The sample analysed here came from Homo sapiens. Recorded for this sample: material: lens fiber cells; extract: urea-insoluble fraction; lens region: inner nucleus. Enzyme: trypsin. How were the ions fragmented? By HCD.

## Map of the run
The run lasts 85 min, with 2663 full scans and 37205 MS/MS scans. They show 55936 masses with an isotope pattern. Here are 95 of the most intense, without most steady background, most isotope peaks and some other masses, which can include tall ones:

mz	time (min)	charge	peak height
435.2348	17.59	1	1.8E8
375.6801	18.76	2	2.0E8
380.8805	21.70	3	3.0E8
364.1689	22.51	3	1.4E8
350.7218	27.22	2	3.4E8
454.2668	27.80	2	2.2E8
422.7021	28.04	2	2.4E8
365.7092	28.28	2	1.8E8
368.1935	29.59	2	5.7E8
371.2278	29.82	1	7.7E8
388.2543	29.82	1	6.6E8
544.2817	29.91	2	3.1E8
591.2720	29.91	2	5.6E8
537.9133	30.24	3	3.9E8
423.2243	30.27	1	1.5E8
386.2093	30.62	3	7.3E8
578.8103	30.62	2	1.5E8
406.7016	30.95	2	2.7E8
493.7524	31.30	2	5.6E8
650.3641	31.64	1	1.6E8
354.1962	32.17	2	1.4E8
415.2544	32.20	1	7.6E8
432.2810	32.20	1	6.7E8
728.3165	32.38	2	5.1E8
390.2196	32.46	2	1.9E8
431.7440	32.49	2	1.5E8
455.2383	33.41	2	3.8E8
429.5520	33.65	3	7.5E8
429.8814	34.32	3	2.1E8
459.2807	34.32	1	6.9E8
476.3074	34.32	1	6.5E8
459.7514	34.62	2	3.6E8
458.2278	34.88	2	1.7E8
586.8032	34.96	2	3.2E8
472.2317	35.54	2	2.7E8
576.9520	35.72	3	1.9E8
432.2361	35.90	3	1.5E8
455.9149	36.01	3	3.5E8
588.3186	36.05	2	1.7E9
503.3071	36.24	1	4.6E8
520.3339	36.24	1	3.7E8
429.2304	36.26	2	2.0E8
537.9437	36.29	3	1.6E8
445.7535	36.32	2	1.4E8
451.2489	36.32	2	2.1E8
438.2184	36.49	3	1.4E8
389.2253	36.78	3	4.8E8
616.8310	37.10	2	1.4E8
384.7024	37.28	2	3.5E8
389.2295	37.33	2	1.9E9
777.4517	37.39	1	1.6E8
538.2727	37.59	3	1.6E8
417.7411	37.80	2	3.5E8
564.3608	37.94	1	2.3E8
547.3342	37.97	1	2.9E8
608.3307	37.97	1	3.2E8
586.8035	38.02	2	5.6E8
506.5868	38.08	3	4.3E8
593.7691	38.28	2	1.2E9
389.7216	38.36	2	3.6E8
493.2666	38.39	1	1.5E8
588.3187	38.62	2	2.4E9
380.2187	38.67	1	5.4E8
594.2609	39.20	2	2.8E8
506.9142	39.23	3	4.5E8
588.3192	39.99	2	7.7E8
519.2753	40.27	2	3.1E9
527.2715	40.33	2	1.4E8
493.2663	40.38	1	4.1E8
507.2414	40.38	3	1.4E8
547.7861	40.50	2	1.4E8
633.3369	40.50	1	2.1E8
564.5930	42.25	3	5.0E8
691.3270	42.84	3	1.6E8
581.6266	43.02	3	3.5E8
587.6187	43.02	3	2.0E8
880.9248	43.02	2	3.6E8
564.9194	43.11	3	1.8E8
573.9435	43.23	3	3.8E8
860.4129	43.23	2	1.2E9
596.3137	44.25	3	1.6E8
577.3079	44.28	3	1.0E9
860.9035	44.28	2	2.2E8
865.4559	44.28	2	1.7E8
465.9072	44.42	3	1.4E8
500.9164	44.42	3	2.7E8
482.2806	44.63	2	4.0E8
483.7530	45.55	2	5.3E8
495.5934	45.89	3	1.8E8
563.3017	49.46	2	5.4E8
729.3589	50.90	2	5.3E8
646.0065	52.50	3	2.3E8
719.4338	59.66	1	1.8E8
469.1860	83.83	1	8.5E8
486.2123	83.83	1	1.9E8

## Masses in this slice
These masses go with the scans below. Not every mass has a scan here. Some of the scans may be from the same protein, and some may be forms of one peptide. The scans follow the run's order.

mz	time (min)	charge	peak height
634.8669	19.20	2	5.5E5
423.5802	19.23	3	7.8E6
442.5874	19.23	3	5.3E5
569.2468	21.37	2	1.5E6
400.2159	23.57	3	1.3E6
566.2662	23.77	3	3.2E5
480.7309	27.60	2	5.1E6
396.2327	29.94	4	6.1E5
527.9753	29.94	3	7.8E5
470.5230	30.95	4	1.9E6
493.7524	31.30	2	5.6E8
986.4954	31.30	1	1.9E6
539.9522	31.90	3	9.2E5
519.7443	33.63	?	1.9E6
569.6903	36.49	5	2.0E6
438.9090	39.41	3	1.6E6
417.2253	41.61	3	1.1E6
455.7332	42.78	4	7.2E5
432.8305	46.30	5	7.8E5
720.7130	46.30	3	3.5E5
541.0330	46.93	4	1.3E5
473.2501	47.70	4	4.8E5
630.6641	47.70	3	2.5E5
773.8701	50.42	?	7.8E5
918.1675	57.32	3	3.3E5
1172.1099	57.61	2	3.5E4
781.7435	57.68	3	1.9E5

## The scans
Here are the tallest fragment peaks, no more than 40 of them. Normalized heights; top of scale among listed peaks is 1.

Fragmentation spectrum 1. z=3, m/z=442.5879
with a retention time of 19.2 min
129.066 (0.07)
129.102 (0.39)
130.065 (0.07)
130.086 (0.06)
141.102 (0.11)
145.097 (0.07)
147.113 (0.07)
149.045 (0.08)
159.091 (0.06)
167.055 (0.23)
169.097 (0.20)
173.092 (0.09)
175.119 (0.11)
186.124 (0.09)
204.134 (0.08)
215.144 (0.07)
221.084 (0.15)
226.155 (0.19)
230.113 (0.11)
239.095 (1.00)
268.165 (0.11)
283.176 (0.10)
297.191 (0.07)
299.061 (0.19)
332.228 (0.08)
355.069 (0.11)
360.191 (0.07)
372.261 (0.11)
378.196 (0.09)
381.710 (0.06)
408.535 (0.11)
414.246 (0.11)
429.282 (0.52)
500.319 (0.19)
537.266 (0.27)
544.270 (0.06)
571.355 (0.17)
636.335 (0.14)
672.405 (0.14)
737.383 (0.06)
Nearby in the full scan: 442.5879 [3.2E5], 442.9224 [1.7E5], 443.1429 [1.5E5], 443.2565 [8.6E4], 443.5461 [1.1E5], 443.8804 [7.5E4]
Top hit: EEKPAVTAAPK(cam)K [0.75]
Fragment ions: 429.282 is y3 | 129.102 is y1-H2O | 537.266 is b5-H2O | 500.319 is y4 | 571.355 is y5 | 636.335 is b6-H2O | 672.405 is y6 | 268.165 is PAV internal | 378.196 is b7^2+ | 332.228 is y2 | 297.191 is KPA internal | 215.144 is y3^2+ | 147.113 is y1 | 130.086 is y1-NH3 | 737.383 is b7-H2O

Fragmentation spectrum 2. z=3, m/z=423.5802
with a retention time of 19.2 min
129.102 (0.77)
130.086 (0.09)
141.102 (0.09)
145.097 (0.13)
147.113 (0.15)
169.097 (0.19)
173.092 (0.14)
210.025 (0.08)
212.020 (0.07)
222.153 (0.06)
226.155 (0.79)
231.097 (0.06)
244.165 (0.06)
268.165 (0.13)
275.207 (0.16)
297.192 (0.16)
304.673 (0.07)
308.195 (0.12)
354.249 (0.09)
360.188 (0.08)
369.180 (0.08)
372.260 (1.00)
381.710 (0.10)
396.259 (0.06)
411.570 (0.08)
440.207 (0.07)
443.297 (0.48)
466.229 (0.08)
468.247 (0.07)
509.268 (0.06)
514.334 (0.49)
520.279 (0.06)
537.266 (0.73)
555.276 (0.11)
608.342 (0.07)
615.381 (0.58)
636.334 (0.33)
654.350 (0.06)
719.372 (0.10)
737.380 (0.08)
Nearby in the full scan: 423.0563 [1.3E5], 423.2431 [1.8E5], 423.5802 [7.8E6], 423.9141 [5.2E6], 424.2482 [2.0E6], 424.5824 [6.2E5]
Top hit: EEKPAVTAAPKK [0.99]
Fragment ions: 372.260 is y3 | 226.155 is KP internal | 129.102 is y1-H2O | 537.266 is b5-H2O | 615.381 is y6 | 514.334 is y5 | 443.297 is y4 | 636.334 is b6-H2O | 169.097 is PA internal | 275.207 is y2 | 297.192 is KPA internal | 147.113 is y1 | 173.092 is TA internal | 145.097 is TA-CO internal | 268.165 is PAV internal | 308.195 is y6^2+ | 555.276 is b5 | 141.102 is PA-CO internal | 130.086 is y1-NH3 | 354.249 is y3-H2O | 466.229 is b4-H2O | 369.180 is b3-H2O | 737.380 is b7-H2O | 396.259 is KPAV internal | 231.097 is a2 | 654.350 is b6 | 222.153 is y4^2+

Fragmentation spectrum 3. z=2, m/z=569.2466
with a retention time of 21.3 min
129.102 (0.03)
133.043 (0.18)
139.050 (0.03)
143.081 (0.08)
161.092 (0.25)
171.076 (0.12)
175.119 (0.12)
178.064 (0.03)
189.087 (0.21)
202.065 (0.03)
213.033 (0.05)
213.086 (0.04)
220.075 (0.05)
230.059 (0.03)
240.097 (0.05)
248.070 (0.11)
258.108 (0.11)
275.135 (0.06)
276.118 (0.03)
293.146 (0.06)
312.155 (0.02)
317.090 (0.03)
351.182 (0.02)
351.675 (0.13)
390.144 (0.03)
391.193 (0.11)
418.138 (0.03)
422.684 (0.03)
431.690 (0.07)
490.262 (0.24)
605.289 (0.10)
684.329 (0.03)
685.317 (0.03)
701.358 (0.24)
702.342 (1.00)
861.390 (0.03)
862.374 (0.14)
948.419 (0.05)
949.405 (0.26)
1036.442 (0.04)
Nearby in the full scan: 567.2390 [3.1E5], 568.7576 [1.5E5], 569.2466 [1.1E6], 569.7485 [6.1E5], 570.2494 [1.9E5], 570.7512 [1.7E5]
Top hit: C(cam)SSTPDN(deam)LSR [0.90]
Fragment ions: 702.342 is y6 | 161.092 is ST-CO internal | 490.262 is y4 | 189.087 is ST internal | 133.043 is a1 | 351.675 is y6^2+ | 171.076 is ST-H2O internal | 175.119 is y1 | 258.108 is SST-H2O internal | 248.070 is b2 | 605.289 is y5 | 220.075 is a2 | 213.086 is PD internal | 317.090 is b3-H2O | 685.317 is y6-NH3 | 418.138 is b4-H2O | 230.059 is b2-H2O | 684.329 is y6-H2O | 276.118 is SST internal

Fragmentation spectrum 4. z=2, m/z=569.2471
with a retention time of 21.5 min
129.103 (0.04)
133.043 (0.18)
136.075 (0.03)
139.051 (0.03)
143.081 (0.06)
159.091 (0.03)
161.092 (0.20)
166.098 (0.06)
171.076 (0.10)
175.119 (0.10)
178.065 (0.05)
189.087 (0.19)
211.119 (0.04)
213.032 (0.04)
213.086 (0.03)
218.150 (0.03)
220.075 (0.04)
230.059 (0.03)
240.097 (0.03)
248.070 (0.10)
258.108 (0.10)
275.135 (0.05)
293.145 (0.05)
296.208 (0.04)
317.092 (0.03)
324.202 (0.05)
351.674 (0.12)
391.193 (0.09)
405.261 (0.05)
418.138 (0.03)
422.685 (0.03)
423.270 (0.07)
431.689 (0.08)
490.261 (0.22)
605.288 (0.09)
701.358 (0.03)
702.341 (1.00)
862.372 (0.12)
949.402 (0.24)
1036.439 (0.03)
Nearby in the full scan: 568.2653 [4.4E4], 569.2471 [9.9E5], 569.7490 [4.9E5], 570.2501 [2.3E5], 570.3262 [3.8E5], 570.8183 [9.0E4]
The same precursor as scan 3 and at about the same time. Recurring here: scan 3's b2, y1, y4, y5, y6 and y6^2+.
Top hit: C(cam)SSTPDN(deam)LSR [0.90]
Fragment ions: 702.341 is y6 | 490.261 is y4 | 161.092 is ST-CO internal | 189.087 is ST internal | 133.043 is a1 | 351.674 is y6^2+ | 171.076 is ST-H2O internal | 248.070 is b2 | 175.119 is y1 | 605.288 is y5 | 220.075 is a2 | 418.138 is b4-H2O | 317.092 is b3-H2O | 213.086 is PD internal | 230.059 is b2-H2O

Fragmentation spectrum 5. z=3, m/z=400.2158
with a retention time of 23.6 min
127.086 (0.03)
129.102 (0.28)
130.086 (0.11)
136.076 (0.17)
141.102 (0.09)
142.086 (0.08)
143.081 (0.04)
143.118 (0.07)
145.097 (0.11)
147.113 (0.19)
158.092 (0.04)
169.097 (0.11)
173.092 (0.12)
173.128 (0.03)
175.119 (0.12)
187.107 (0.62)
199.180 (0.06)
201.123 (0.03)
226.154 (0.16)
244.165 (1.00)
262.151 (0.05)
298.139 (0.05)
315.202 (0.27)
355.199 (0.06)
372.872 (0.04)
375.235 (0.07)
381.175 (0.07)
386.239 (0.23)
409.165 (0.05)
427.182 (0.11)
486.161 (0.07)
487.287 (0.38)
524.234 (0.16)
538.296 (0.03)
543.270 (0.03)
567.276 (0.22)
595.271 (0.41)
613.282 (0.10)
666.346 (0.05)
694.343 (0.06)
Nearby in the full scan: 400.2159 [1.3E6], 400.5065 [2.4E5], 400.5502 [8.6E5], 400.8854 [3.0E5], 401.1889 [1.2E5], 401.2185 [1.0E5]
Top hit: EEK(cm)PAVTAAPK [0.70]
Fragment ions: 244.165 is y2 | 595.271 is b5-H2O | 487.287 is y5 | 129.102 is y1-H2O | 315.202 is y3 | 386.239 is y4 | 147.113 is y1 | 226.154 is y2-H2O | 524.234 is b4-H2O | 173.092 is TA internal | 145.097 is TA-CO internal | 169.097 is PA internal | 427.182 is b3-H2O | 130.086 is y1-NH3 | 613.282 is b5 | 141.102 is PA-CO internal | 694.343 is b6-H2O | 355.199 is K(cm)PA internal | 298.139 is b5-H2O^2+ | 143.081 is AA internal | 173.128 is VT-CO internal | 201.123 is VT internal

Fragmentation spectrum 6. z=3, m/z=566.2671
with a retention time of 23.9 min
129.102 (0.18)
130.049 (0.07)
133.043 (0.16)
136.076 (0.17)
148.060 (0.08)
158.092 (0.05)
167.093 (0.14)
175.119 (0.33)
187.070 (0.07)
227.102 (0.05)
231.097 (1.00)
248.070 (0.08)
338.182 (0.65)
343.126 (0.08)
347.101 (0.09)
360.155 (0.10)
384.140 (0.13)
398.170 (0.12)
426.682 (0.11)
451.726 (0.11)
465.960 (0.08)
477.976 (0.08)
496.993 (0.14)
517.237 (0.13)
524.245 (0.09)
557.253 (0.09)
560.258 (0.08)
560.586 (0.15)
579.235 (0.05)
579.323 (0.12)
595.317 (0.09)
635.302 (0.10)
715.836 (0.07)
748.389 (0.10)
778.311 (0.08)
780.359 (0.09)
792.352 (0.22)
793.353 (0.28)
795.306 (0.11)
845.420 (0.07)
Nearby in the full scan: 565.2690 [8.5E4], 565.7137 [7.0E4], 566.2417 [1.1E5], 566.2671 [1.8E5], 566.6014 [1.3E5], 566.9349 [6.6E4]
Top hit: HEERQDEH(cam)GFISR [0.20] or HEERQDE(cam)HGFISR [0.05]
Fragment ions, assuming the first: 175.119 is y1 | 560.586 is parent-NH3^3+ | 398.170 is b6^2+ | 579.323 is y5 | 451.726 is y7^2+ | 780.359 is y12^2+ | 560.258 is parent-H2O^3+ | 778.311 is b6-NH3 | 715.836 is y11^2+ | 579.235 is b9-H2O^2+ | 158.092 is y1-NH3

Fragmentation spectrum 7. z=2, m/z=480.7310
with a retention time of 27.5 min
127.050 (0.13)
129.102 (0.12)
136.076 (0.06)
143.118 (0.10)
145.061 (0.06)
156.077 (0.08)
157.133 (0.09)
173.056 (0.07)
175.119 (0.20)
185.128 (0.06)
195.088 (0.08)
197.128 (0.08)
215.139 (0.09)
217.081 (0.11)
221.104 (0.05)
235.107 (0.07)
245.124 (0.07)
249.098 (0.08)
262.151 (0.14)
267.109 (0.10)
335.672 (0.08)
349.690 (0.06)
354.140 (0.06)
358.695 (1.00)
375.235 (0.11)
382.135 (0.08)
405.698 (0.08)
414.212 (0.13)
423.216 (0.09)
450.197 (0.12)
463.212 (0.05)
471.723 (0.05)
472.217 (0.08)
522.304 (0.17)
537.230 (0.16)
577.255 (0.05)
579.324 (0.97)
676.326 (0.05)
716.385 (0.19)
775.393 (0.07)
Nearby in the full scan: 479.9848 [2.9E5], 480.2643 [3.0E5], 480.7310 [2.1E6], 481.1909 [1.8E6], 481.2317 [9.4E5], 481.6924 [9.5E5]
Top hit: DEHGFISR [0.99]
Fragment ions: 358.695 is y6^2+ | 579.324 is y5 | 175.119 is y1 | 716.385 is y6 | 522.304 is y4 | 262.151 is y2 | 414.212 is y7-H2O^2+ | 217.081 is a2 | 375.235 is y3 | 267.109 is EH internal | 423.216 is y7^2+ | 249.098 is EH-H2O internal | 195.088 is HG internal | 382.135 is b3 | 472.217 is parent-NH3^2+ | 245.124 is y2-NH3 | 349.690 is y6-H2O^2+ | 354.140 is a3 | 471.723 is parent-H2O^2+

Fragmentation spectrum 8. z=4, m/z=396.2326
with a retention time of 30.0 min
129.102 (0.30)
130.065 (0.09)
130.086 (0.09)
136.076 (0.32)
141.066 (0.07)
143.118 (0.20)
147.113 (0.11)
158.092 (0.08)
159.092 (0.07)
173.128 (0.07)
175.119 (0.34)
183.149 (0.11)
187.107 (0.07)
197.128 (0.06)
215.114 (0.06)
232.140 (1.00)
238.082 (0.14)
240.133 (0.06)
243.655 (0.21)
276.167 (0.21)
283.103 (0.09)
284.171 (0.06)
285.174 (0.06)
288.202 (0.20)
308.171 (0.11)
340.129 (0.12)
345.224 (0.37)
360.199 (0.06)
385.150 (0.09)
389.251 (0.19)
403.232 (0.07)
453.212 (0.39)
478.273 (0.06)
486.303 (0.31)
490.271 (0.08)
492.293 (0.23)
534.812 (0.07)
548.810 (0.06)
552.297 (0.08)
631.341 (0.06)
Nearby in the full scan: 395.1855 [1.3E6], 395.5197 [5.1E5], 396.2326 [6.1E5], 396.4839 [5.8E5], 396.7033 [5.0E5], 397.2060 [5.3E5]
Top hit: KQVSGPERTIPITR [0.90]
Fragment ions: 175.119 is y1 | 486.303 is y4 | 243.655 is y4^2+ | 276.167 is y2 | 389.251 is y3 | 158.092 is y1-NH3 | 240.133 is b2-NH3 | 548.810 is b10^2+

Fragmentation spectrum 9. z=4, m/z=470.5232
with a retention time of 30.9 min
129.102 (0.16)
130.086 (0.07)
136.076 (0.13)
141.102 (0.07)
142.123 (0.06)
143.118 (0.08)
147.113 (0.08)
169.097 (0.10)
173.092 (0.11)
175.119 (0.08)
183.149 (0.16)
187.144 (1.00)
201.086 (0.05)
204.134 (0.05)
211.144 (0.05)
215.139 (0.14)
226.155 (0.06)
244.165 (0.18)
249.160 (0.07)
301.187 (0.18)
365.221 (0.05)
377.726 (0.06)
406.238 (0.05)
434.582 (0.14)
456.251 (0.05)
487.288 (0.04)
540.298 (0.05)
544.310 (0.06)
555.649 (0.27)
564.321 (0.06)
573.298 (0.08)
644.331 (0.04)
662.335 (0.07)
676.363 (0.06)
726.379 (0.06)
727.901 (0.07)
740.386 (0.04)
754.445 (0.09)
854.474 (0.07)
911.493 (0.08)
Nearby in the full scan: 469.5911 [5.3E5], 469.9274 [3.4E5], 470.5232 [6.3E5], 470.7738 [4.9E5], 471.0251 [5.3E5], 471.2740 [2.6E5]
Top hit: TIPITREEK(cam)PAVTAAPK [0.25] or TIPITREE(cam)KPAVTAAPK [0.10] or TIPITRE(cam)EKPAVTAAPK [0.05]
Fragment ions, assuming the first: 187.144 is a2 | 555.649 is y15^3+ | 244.165 is y2 | 183.149 is IP-CO internal | 129.102 is y1-H2O | 215.139 is b2 | 173.092 is TA internal | 169.097 is PA internal | 754.445 is y8 | 147.113 is y1 | 130.086 is y1-NH3 | 141.102 is PA-CO internal | 727.901 is y13^2+ | 726.379 is PITREE internal | 377.726 is y8^2+ | 226.155 is y2-H2O | 211.144 is IP internal | 406.238 is b7^2+ | 487.288 is y5

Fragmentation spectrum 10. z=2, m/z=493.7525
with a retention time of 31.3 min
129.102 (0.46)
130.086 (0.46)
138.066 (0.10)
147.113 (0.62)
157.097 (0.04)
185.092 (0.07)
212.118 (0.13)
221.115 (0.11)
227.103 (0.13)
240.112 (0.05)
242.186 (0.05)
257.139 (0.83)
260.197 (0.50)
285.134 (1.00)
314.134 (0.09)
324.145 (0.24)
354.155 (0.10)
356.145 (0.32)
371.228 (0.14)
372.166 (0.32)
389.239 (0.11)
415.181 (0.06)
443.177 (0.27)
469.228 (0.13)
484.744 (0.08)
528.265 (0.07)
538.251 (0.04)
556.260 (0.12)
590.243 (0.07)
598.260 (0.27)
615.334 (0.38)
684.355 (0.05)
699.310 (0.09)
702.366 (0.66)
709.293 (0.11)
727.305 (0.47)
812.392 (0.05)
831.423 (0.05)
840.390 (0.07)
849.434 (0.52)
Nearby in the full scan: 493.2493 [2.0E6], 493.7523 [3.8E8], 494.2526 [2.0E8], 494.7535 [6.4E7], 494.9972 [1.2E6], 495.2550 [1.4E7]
Top hit: HFSPEELK [0.99]
Fragment ions: 285.134 is b2 | 257.139 is a2 | 702.366 is y6 | 147.113 is y1 | 849.434 is y7 | 260.197 is y2 | 727.305 is b6 | 130.086 is y1-NH3 | 129.102 is y1-H2O | 615.334 is y5 | 372.166 is b3 | 356.145 is PEE internal | 598.260 is b5 | 443.177 is SPEE internal | 371.228 is y3-H2O | 469.228 is PEEL internal | 227.103 is PE internal | 389.239 is y3 | 709.293 is b6-H2O | 354.155 is b3-H2O | 314.134 is SPE internal | 699.310 is a6 | 484.744 is parent-H2O^2+ | 185.092 is SP internal | 840.390 is b7 | 812.392 is a7 | 242.186 is y2-H2O | 831.423 is y7-H2O | 684.355 is y6-H2O | 157.097 is SP-CO internal

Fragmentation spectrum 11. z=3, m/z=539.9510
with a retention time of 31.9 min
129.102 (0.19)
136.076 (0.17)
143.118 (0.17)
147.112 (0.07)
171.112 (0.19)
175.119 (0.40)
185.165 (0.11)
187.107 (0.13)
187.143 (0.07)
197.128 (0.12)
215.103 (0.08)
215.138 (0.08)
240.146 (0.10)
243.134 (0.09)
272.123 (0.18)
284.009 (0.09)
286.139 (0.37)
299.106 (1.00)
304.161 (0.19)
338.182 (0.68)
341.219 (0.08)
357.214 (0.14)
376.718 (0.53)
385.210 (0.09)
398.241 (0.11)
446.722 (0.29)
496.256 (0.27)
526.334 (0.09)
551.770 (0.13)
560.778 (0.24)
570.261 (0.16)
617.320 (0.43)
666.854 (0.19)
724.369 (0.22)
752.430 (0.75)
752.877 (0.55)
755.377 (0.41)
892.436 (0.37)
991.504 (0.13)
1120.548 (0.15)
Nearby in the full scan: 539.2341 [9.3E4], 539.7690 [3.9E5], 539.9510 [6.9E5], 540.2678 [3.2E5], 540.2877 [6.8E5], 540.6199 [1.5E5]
Top hit: LGDVIEVHGKHEER [0.99]
Fragment ions: 752.877 is y13^2+ | 617.320 is y10^2+ | 755.377 is y6 | 175.119 is y1 | 286.139 is b3 | 892.436 is y7 | 446.722 is y7^2+ | 496.256 is y8^2+ | 560.778 is y9^2+ | 724.369 is y12^2+ | 304.161 is y2 | 666.854 is y11^2+ | 171.112 is b2 | 272.123 is GDV internal | 143.118 is a2 | 570.261 is y4 | 1120.548 is y9 | 357.214 is a4 | 187.107 is DV-CO internal | 991.504 is y8 | 551.770 is y9-H2O^2+ | 243.134 is IE internal | 385.210 is b4 | 215.138 is IE-CO internal | 215.103 is DV internal

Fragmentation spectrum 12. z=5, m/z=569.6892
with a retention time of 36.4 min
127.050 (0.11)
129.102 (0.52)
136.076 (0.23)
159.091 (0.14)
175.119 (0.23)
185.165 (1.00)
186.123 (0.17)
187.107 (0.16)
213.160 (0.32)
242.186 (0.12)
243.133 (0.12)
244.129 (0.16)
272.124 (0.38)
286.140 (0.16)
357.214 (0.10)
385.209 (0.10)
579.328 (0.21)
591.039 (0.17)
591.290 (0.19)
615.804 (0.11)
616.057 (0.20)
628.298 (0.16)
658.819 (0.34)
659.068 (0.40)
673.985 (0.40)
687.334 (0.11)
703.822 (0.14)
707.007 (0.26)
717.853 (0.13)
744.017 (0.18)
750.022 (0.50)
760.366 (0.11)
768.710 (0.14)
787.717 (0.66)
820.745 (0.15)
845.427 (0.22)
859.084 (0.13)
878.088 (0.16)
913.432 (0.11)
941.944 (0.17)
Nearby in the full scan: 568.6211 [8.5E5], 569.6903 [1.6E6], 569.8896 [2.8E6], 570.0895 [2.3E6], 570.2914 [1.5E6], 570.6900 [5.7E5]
Top hit: VLGDVIEVHGK(cm)HEERQDEHGFISR [0.70]
Fragment ions: 185.165 is a2 | 787.717 is y19^3+ | 750.022 is y18^3+ | 673.985 is y16^3+ | 272.124 is GDV internal | 213.160 is b2 | 707.007 is y17^3+ | 175.119 is y1 | 845.427 is y7 | 579.328 is y5 | 941.944 is y15^2+ | 878.088 is y22^3+ | 244.129 is GK(cm) internal | 628.298 is y15^3+ | 286.140 is LGD internal | 820.745 is y20^3+ | 859.084 is y21^3+ | 242.186 is a3 | 243.133 is IE internal | 687.334 is y11^2+ | 913.432 is y14^2+ | 385.209 is b4 | 357.214 is a4

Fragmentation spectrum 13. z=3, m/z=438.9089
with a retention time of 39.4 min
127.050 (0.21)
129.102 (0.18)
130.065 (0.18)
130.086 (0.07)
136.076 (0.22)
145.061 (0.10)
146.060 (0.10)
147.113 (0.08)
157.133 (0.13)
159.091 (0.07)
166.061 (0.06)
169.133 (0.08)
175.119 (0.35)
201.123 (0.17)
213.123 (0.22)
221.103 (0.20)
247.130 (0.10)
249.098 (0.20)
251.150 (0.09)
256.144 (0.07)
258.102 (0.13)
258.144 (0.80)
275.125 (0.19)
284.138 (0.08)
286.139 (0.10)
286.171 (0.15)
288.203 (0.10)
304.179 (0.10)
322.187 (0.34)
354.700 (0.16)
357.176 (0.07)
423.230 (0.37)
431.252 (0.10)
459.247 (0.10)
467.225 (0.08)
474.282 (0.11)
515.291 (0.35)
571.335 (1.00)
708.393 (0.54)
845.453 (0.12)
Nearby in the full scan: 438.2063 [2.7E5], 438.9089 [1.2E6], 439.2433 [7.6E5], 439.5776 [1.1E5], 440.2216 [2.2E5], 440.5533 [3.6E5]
Top hit: (cam)-DIAIHHPWIR [0.65] or D(cam)IAIHHPWIR [0.10]
Fragment ions, assuming the first: 571.335 is y4 | 258.144 is a2 | 708.393 is y5 | 423.230 is y6^2+ | 515.291 is y8^2+ | 175.119 is y1 | 322.187 is AIH internal | 275.125 is HH internal | 354.700 is y5^2+ | 286.171 is y4^2+ | 845.453 is y6 | 474.282 is y3 | 288.203 is y2 | 145.061 is a1 | 247.130 is HH-CO internal | 459.247 is AIHH internal | 286.139 is b2 | 251.150 is IH internal | 284.138 is PW internal | 159.091 is immonium W | 357.176 is b3 | 256.144 is PW-CO internal

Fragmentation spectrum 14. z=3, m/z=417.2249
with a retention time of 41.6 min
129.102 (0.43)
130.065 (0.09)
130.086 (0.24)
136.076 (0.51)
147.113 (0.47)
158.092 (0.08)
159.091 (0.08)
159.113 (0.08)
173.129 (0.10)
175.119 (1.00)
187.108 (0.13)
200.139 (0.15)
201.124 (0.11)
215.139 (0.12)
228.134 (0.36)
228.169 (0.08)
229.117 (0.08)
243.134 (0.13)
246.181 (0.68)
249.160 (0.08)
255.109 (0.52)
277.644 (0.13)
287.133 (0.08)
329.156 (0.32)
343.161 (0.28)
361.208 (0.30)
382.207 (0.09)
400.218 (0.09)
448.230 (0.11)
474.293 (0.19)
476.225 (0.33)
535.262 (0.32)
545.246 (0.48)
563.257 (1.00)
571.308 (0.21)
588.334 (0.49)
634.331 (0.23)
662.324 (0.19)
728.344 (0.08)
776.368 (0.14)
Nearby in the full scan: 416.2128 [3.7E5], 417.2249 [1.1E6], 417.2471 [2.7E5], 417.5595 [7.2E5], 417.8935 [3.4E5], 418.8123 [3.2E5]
Top hit: (cam)-DRFSVNLDVK [0.65] or D(cam)RFSVNLDVK [0.05]
Fragment ions, assuming the first: 563.257 is b4 | 246.181 is y2 | 588.334 is y5 | 545.246 is b4-H2O | 147.113 is y1 | 129.102 is y1-H2O | 228.134 is NL internal | 476.225 is b3 | 329.156 is b2 | 535.262 is a4 | 361.208 is y3 | 343.161 is NLD internal | 130.086 is y1-NH3 | 634.331 is a5 | 571.308 is y5-NH3 | 474.293 is y4 | 662.324 is b5 | 200.139 is NL-CO internal | 776.368 is b6 | 187.108 is SV internal | 201.124 is LD-CO internal | 448.230 is a3 | 229.117 is LD internal | 228.169 is y2-H2O | 159.113 is SV-CO internal

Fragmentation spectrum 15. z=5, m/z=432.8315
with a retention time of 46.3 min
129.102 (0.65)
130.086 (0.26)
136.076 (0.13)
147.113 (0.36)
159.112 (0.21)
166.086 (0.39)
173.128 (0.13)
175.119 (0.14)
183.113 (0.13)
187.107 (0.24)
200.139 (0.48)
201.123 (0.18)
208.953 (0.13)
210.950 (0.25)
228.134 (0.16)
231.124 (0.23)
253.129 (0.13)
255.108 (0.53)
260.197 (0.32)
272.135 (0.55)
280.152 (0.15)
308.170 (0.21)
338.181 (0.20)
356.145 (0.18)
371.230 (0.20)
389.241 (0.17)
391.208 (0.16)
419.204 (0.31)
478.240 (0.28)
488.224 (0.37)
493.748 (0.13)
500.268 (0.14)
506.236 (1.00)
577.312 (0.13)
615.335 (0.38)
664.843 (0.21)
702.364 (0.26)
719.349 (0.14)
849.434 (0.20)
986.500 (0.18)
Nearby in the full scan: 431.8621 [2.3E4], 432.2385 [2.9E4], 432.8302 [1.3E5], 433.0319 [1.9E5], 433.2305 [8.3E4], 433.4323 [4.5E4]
Compared with scan 10, this peptide measures about 1173.63 Da heavier. Recurring here: that scan's y1, y2, y3, y5, y6 and y7.
Top hit: DRFSVNLDVKHFSPEELK [0.99]
Fragment ions: 506.236 is b4 | 129.102 is y1-H2O | 272.135 is b2 | 255.108 is b2-NH3 | 200.139 is NL-CO internal | 615.335 is y5 | 488.224 is b4-H2O | 147.113 is y1 | 260.197 is y2 | 419.204 is b3 | 478.240 is a4 | 702.364 is y6 | 130.086 is y1-NH3 | 187.107 is SV internal | 159.112 is SV-CO internal | 308.170 is y5^2+ | 664.843 is y11^2+ | 849.434 is y7 | 371.230 is y3-H2O | 356.145 is PEE internal | 986.500 is y8 | 389.241 is y3 | 391.208 is a3 | 228.134 is NL internal | 500.268 is y4-H2O | 719.349 is b6 | 493.748 is y8^2+

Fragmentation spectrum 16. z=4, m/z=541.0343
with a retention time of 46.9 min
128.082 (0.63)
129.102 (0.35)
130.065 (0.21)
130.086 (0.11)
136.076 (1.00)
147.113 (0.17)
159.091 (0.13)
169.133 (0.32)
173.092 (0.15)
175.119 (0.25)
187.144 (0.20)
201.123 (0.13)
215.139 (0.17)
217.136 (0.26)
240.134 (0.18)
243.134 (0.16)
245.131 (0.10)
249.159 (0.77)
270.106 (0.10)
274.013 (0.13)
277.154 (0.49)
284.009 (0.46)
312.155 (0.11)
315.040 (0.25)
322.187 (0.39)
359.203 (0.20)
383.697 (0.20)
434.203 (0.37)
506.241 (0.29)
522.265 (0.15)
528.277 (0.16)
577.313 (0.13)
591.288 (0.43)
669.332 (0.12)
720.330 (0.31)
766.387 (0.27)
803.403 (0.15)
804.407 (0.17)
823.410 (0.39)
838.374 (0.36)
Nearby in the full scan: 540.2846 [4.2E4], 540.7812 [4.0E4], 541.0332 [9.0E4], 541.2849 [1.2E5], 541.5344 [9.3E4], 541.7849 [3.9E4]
Top hit: DRFSVN(deam)LDVKHFSPEELK [0.25] or DRFSVNLDVKHFSPEELK with an M+1 precursor [0.15]
Fragment ions, assuming the first: 129.102 is y1-H2O | 720.330 is b6 | 506.241 is b4 | 147.113 is y1 | 130.086 is y1-NH3

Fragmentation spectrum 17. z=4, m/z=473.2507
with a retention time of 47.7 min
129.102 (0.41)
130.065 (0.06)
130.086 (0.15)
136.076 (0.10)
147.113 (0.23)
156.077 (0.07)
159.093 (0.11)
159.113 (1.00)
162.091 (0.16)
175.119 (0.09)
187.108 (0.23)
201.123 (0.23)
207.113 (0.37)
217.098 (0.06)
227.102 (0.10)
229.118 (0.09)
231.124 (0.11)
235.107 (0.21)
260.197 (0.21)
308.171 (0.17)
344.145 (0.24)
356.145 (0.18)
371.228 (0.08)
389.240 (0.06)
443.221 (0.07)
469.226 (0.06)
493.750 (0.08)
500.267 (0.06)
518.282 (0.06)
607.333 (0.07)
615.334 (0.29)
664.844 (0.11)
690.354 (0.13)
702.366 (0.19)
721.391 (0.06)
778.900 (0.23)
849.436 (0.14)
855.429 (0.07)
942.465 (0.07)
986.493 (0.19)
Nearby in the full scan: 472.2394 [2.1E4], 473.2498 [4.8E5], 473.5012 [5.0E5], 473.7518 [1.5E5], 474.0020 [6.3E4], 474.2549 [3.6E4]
Against scan 15, this peptide measures about 270.15 Da lighter. Recurring here: scan 15's y3, y5, y5^2+, y6, y7, y8, y8^2+ and y11^2+.
Top hit: FSVN(deam)LDVKHFSPEELK [0.85] or FSVNLDVKHFSPEELK with an M+1 precursor [0.15]
Fragment ions, assuming the first: 159.113 is SV-CO internal | 129.102 is y1-H2O | 207.113 is a2 | 615.334 is y5 | 344.145 is N(deam)LD internal | 147.113 is y1 | 187.108 is SV internal | 778.900 is y13^2+ | 201.123 is N(deam)L-CO internal | 260.197 is y2 | 235.107 is b2 | 986.493 is y8 | 702.366 is y6 | 356.145 is PEE internal | 308.171 is y5^2+ | 130.086 is y1-NH3 | 849.436 is y7 | 664.844 is y11^2+ | 227.102 is PE internal | 229.118 is N(deam)L internal | 493.750 is y8^2+ | 371.228 is y3-H2O | 607.333 is y10^2+ | 389.240 is y3 | 500.267 is y4-H2O | 518.282 is y4 | 469.226 is PEEL internal | 217.098 is b2-H2O | 721.391 is y12^2+

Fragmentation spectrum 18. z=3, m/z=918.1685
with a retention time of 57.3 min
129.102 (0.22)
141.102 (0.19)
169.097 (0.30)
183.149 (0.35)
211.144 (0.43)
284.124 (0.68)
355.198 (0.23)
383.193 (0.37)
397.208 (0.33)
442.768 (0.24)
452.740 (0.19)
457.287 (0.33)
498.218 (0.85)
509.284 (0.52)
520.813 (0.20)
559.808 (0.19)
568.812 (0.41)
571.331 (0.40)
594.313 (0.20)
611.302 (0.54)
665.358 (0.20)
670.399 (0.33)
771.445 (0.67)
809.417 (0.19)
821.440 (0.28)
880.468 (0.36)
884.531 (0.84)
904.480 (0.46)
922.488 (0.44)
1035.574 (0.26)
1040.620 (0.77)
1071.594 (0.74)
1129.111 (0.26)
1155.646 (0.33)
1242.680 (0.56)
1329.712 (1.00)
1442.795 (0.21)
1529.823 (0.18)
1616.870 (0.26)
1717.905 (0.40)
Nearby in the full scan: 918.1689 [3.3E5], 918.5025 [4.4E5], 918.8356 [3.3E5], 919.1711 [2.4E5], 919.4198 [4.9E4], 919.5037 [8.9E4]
Top hit: IPADVDPLTITSSLSSDGVLTVNGPRK [0.98]
Fragment ions: 1329.712 is y13 | 498.218 is PADVD internal | 884.531 is y8 | 1040.620 is y10 | 1071.594 is y21^2+ | 284.124 is PAD internal | 771.445 is y7 | 1242.680 is y12 | 611.302 is b6 | 904.480 is b9-H2O | 922.488 is b9 | 211.144 is b2 | 1717.905 is y17 | 571.331 is y5 | 383.193 is PADV internal | 880.468 is y26^3+ | 183.149 is a2 | 457.287 is y4 | 670.399 is y6 | 397.208 is b4 | 1155.646 is y11 | 169.097 is PA internal | 821.440 is b8 | 1616.870 is y16 | 1035.574 is b10 | 1129.111 is y22^2+ | 442.768 is y8^2+ | 129.102 is y1-H2O | 1442.795 is y14 | 520.813 is y10^2+ | 665.358 is y13^2+ | 141.102 is PA-CO internal | 1529.823 is y15

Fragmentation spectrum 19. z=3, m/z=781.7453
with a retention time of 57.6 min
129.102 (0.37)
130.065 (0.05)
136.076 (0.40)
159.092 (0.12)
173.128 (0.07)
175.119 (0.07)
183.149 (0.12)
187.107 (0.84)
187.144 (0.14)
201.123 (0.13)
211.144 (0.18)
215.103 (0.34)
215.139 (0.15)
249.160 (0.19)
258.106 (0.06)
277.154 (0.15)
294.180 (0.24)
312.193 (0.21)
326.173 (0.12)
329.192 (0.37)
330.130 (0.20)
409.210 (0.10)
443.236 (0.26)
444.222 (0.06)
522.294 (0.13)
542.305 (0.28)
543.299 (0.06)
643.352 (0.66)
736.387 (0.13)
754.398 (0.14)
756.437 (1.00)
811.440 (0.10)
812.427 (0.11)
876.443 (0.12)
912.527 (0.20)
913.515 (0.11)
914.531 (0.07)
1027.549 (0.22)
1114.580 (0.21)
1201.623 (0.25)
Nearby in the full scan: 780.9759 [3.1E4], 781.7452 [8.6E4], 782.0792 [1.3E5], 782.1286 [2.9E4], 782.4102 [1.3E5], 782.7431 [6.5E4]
Top hit: DVDPLTITSSLSSDGVLTVNGPR [0.99]
Fragment ions: 756.437 is y7 | 187.107 is a2 | 643.352 is y6 | 329.192 is y3 | 215.103 is b2 | 542.305 is y5 | 443.236 is y4 | 1201.623 is y12 | 294.180 is PLT-H2O internal | 1027.549 is y10 | 1114.580 is y11 | 312.193 is PLT internal | 330.130 is b3 | 912.527 is y9 | 211.144 is PL internal | 215.139 is LT internal | 187.144 is LT-CO internal | 754.398 is b7 | 201.123 is SL internal | 736.387 is b7-H2O | 183.149 is PL-CO internal | 326.173 is DPL internal | 173.128 is SL-CO internal | 175.119 is y1

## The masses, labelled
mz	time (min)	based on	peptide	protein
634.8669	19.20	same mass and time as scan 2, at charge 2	EEKPAVTAAPKK	CRYAB
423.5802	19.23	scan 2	EEKPAVTAAPKK	CRYAB
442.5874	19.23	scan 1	EEKPAVTAAPK(cam)K (uncertain)	CRYAB, if the peptide is right
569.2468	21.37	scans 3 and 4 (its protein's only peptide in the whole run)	C(cam)SSTPDN(deam)LSR	CAMSAP1 (rests on one peptide)
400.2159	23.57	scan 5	EEK(cm)PAVTAAPK (uncertain)	CRYAB, if the peptide is right
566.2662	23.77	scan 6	HEERQDEH(cam)GFISR (only a guess)	CRYAB, if the peptide is right
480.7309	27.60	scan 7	DEHGFISR	CRYAB (or a close relative)
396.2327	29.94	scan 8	KQVSGPERTIPITR	CRYAB
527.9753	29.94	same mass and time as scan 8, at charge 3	KQVSGPERTIPITR	CRYAB
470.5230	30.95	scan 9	TIPITREEK(cam)PAVTAAPK (only a guess)	CRYAB, if the peptide is right
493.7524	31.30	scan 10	HFSPEELK	CRYAB
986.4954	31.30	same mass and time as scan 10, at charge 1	HFSPEELK	CRYAB
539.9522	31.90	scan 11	LGDVIEVHGKHEER	CRYAB
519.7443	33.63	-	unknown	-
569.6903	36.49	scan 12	VLGDVIEVHGK(cm)HEERQDEHGFISR (uncertain)	CRYAB, if the peptide is right
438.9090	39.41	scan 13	(cam)-DIAIHHPWIR (uncertain)	CRYAB, if the peptide is right
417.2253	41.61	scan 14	(cam)-DRFSVNLDVK (uncertain)	CRYAB, if the peptide is right
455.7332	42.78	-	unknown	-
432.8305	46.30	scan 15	DRFSVNLDVKHFSPEELK	CRYAB
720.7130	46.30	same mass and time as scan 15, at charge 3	DRFSVNLDVKHFSPEELK	CRYAB
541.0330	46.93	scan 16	DRFSVN(deam)LDVKHFSPEELK (only a guess)	CRYAB, if the peptide is right
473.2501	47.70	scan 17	FSVN(deam)LDVKHFSPEELK	CRYAB
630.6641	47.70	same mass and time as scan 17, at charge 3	FSVN(deam)LDVKHFSPEELK	CRYAB
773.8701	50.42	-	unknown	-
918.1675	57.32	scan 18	IPADVDPLTITSSLSSDGVLTVNGPRK	CRYAB
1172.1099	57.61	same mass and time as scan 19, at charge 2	DVDPLTITSSLSSDGVLTVNGPR	CRYAB
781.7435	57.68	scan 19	DVDPLTITSSLSSDGVLTVNGPR	CRYAB

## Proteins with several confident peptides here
- Scans 2, 7, 8, 10, 11, 15, 17, 18 and 19: 9 peptides of Alpha-crystallin B chain (CRYAB, P02511). These scans cover residues 73-90, 94-107, 109-116 and 124-175 of its 175 residues. 1 of the peptides could also come from a close relative. Scans 1, 5, 6, 9, 12, 13, 14 and 16 may belong here too.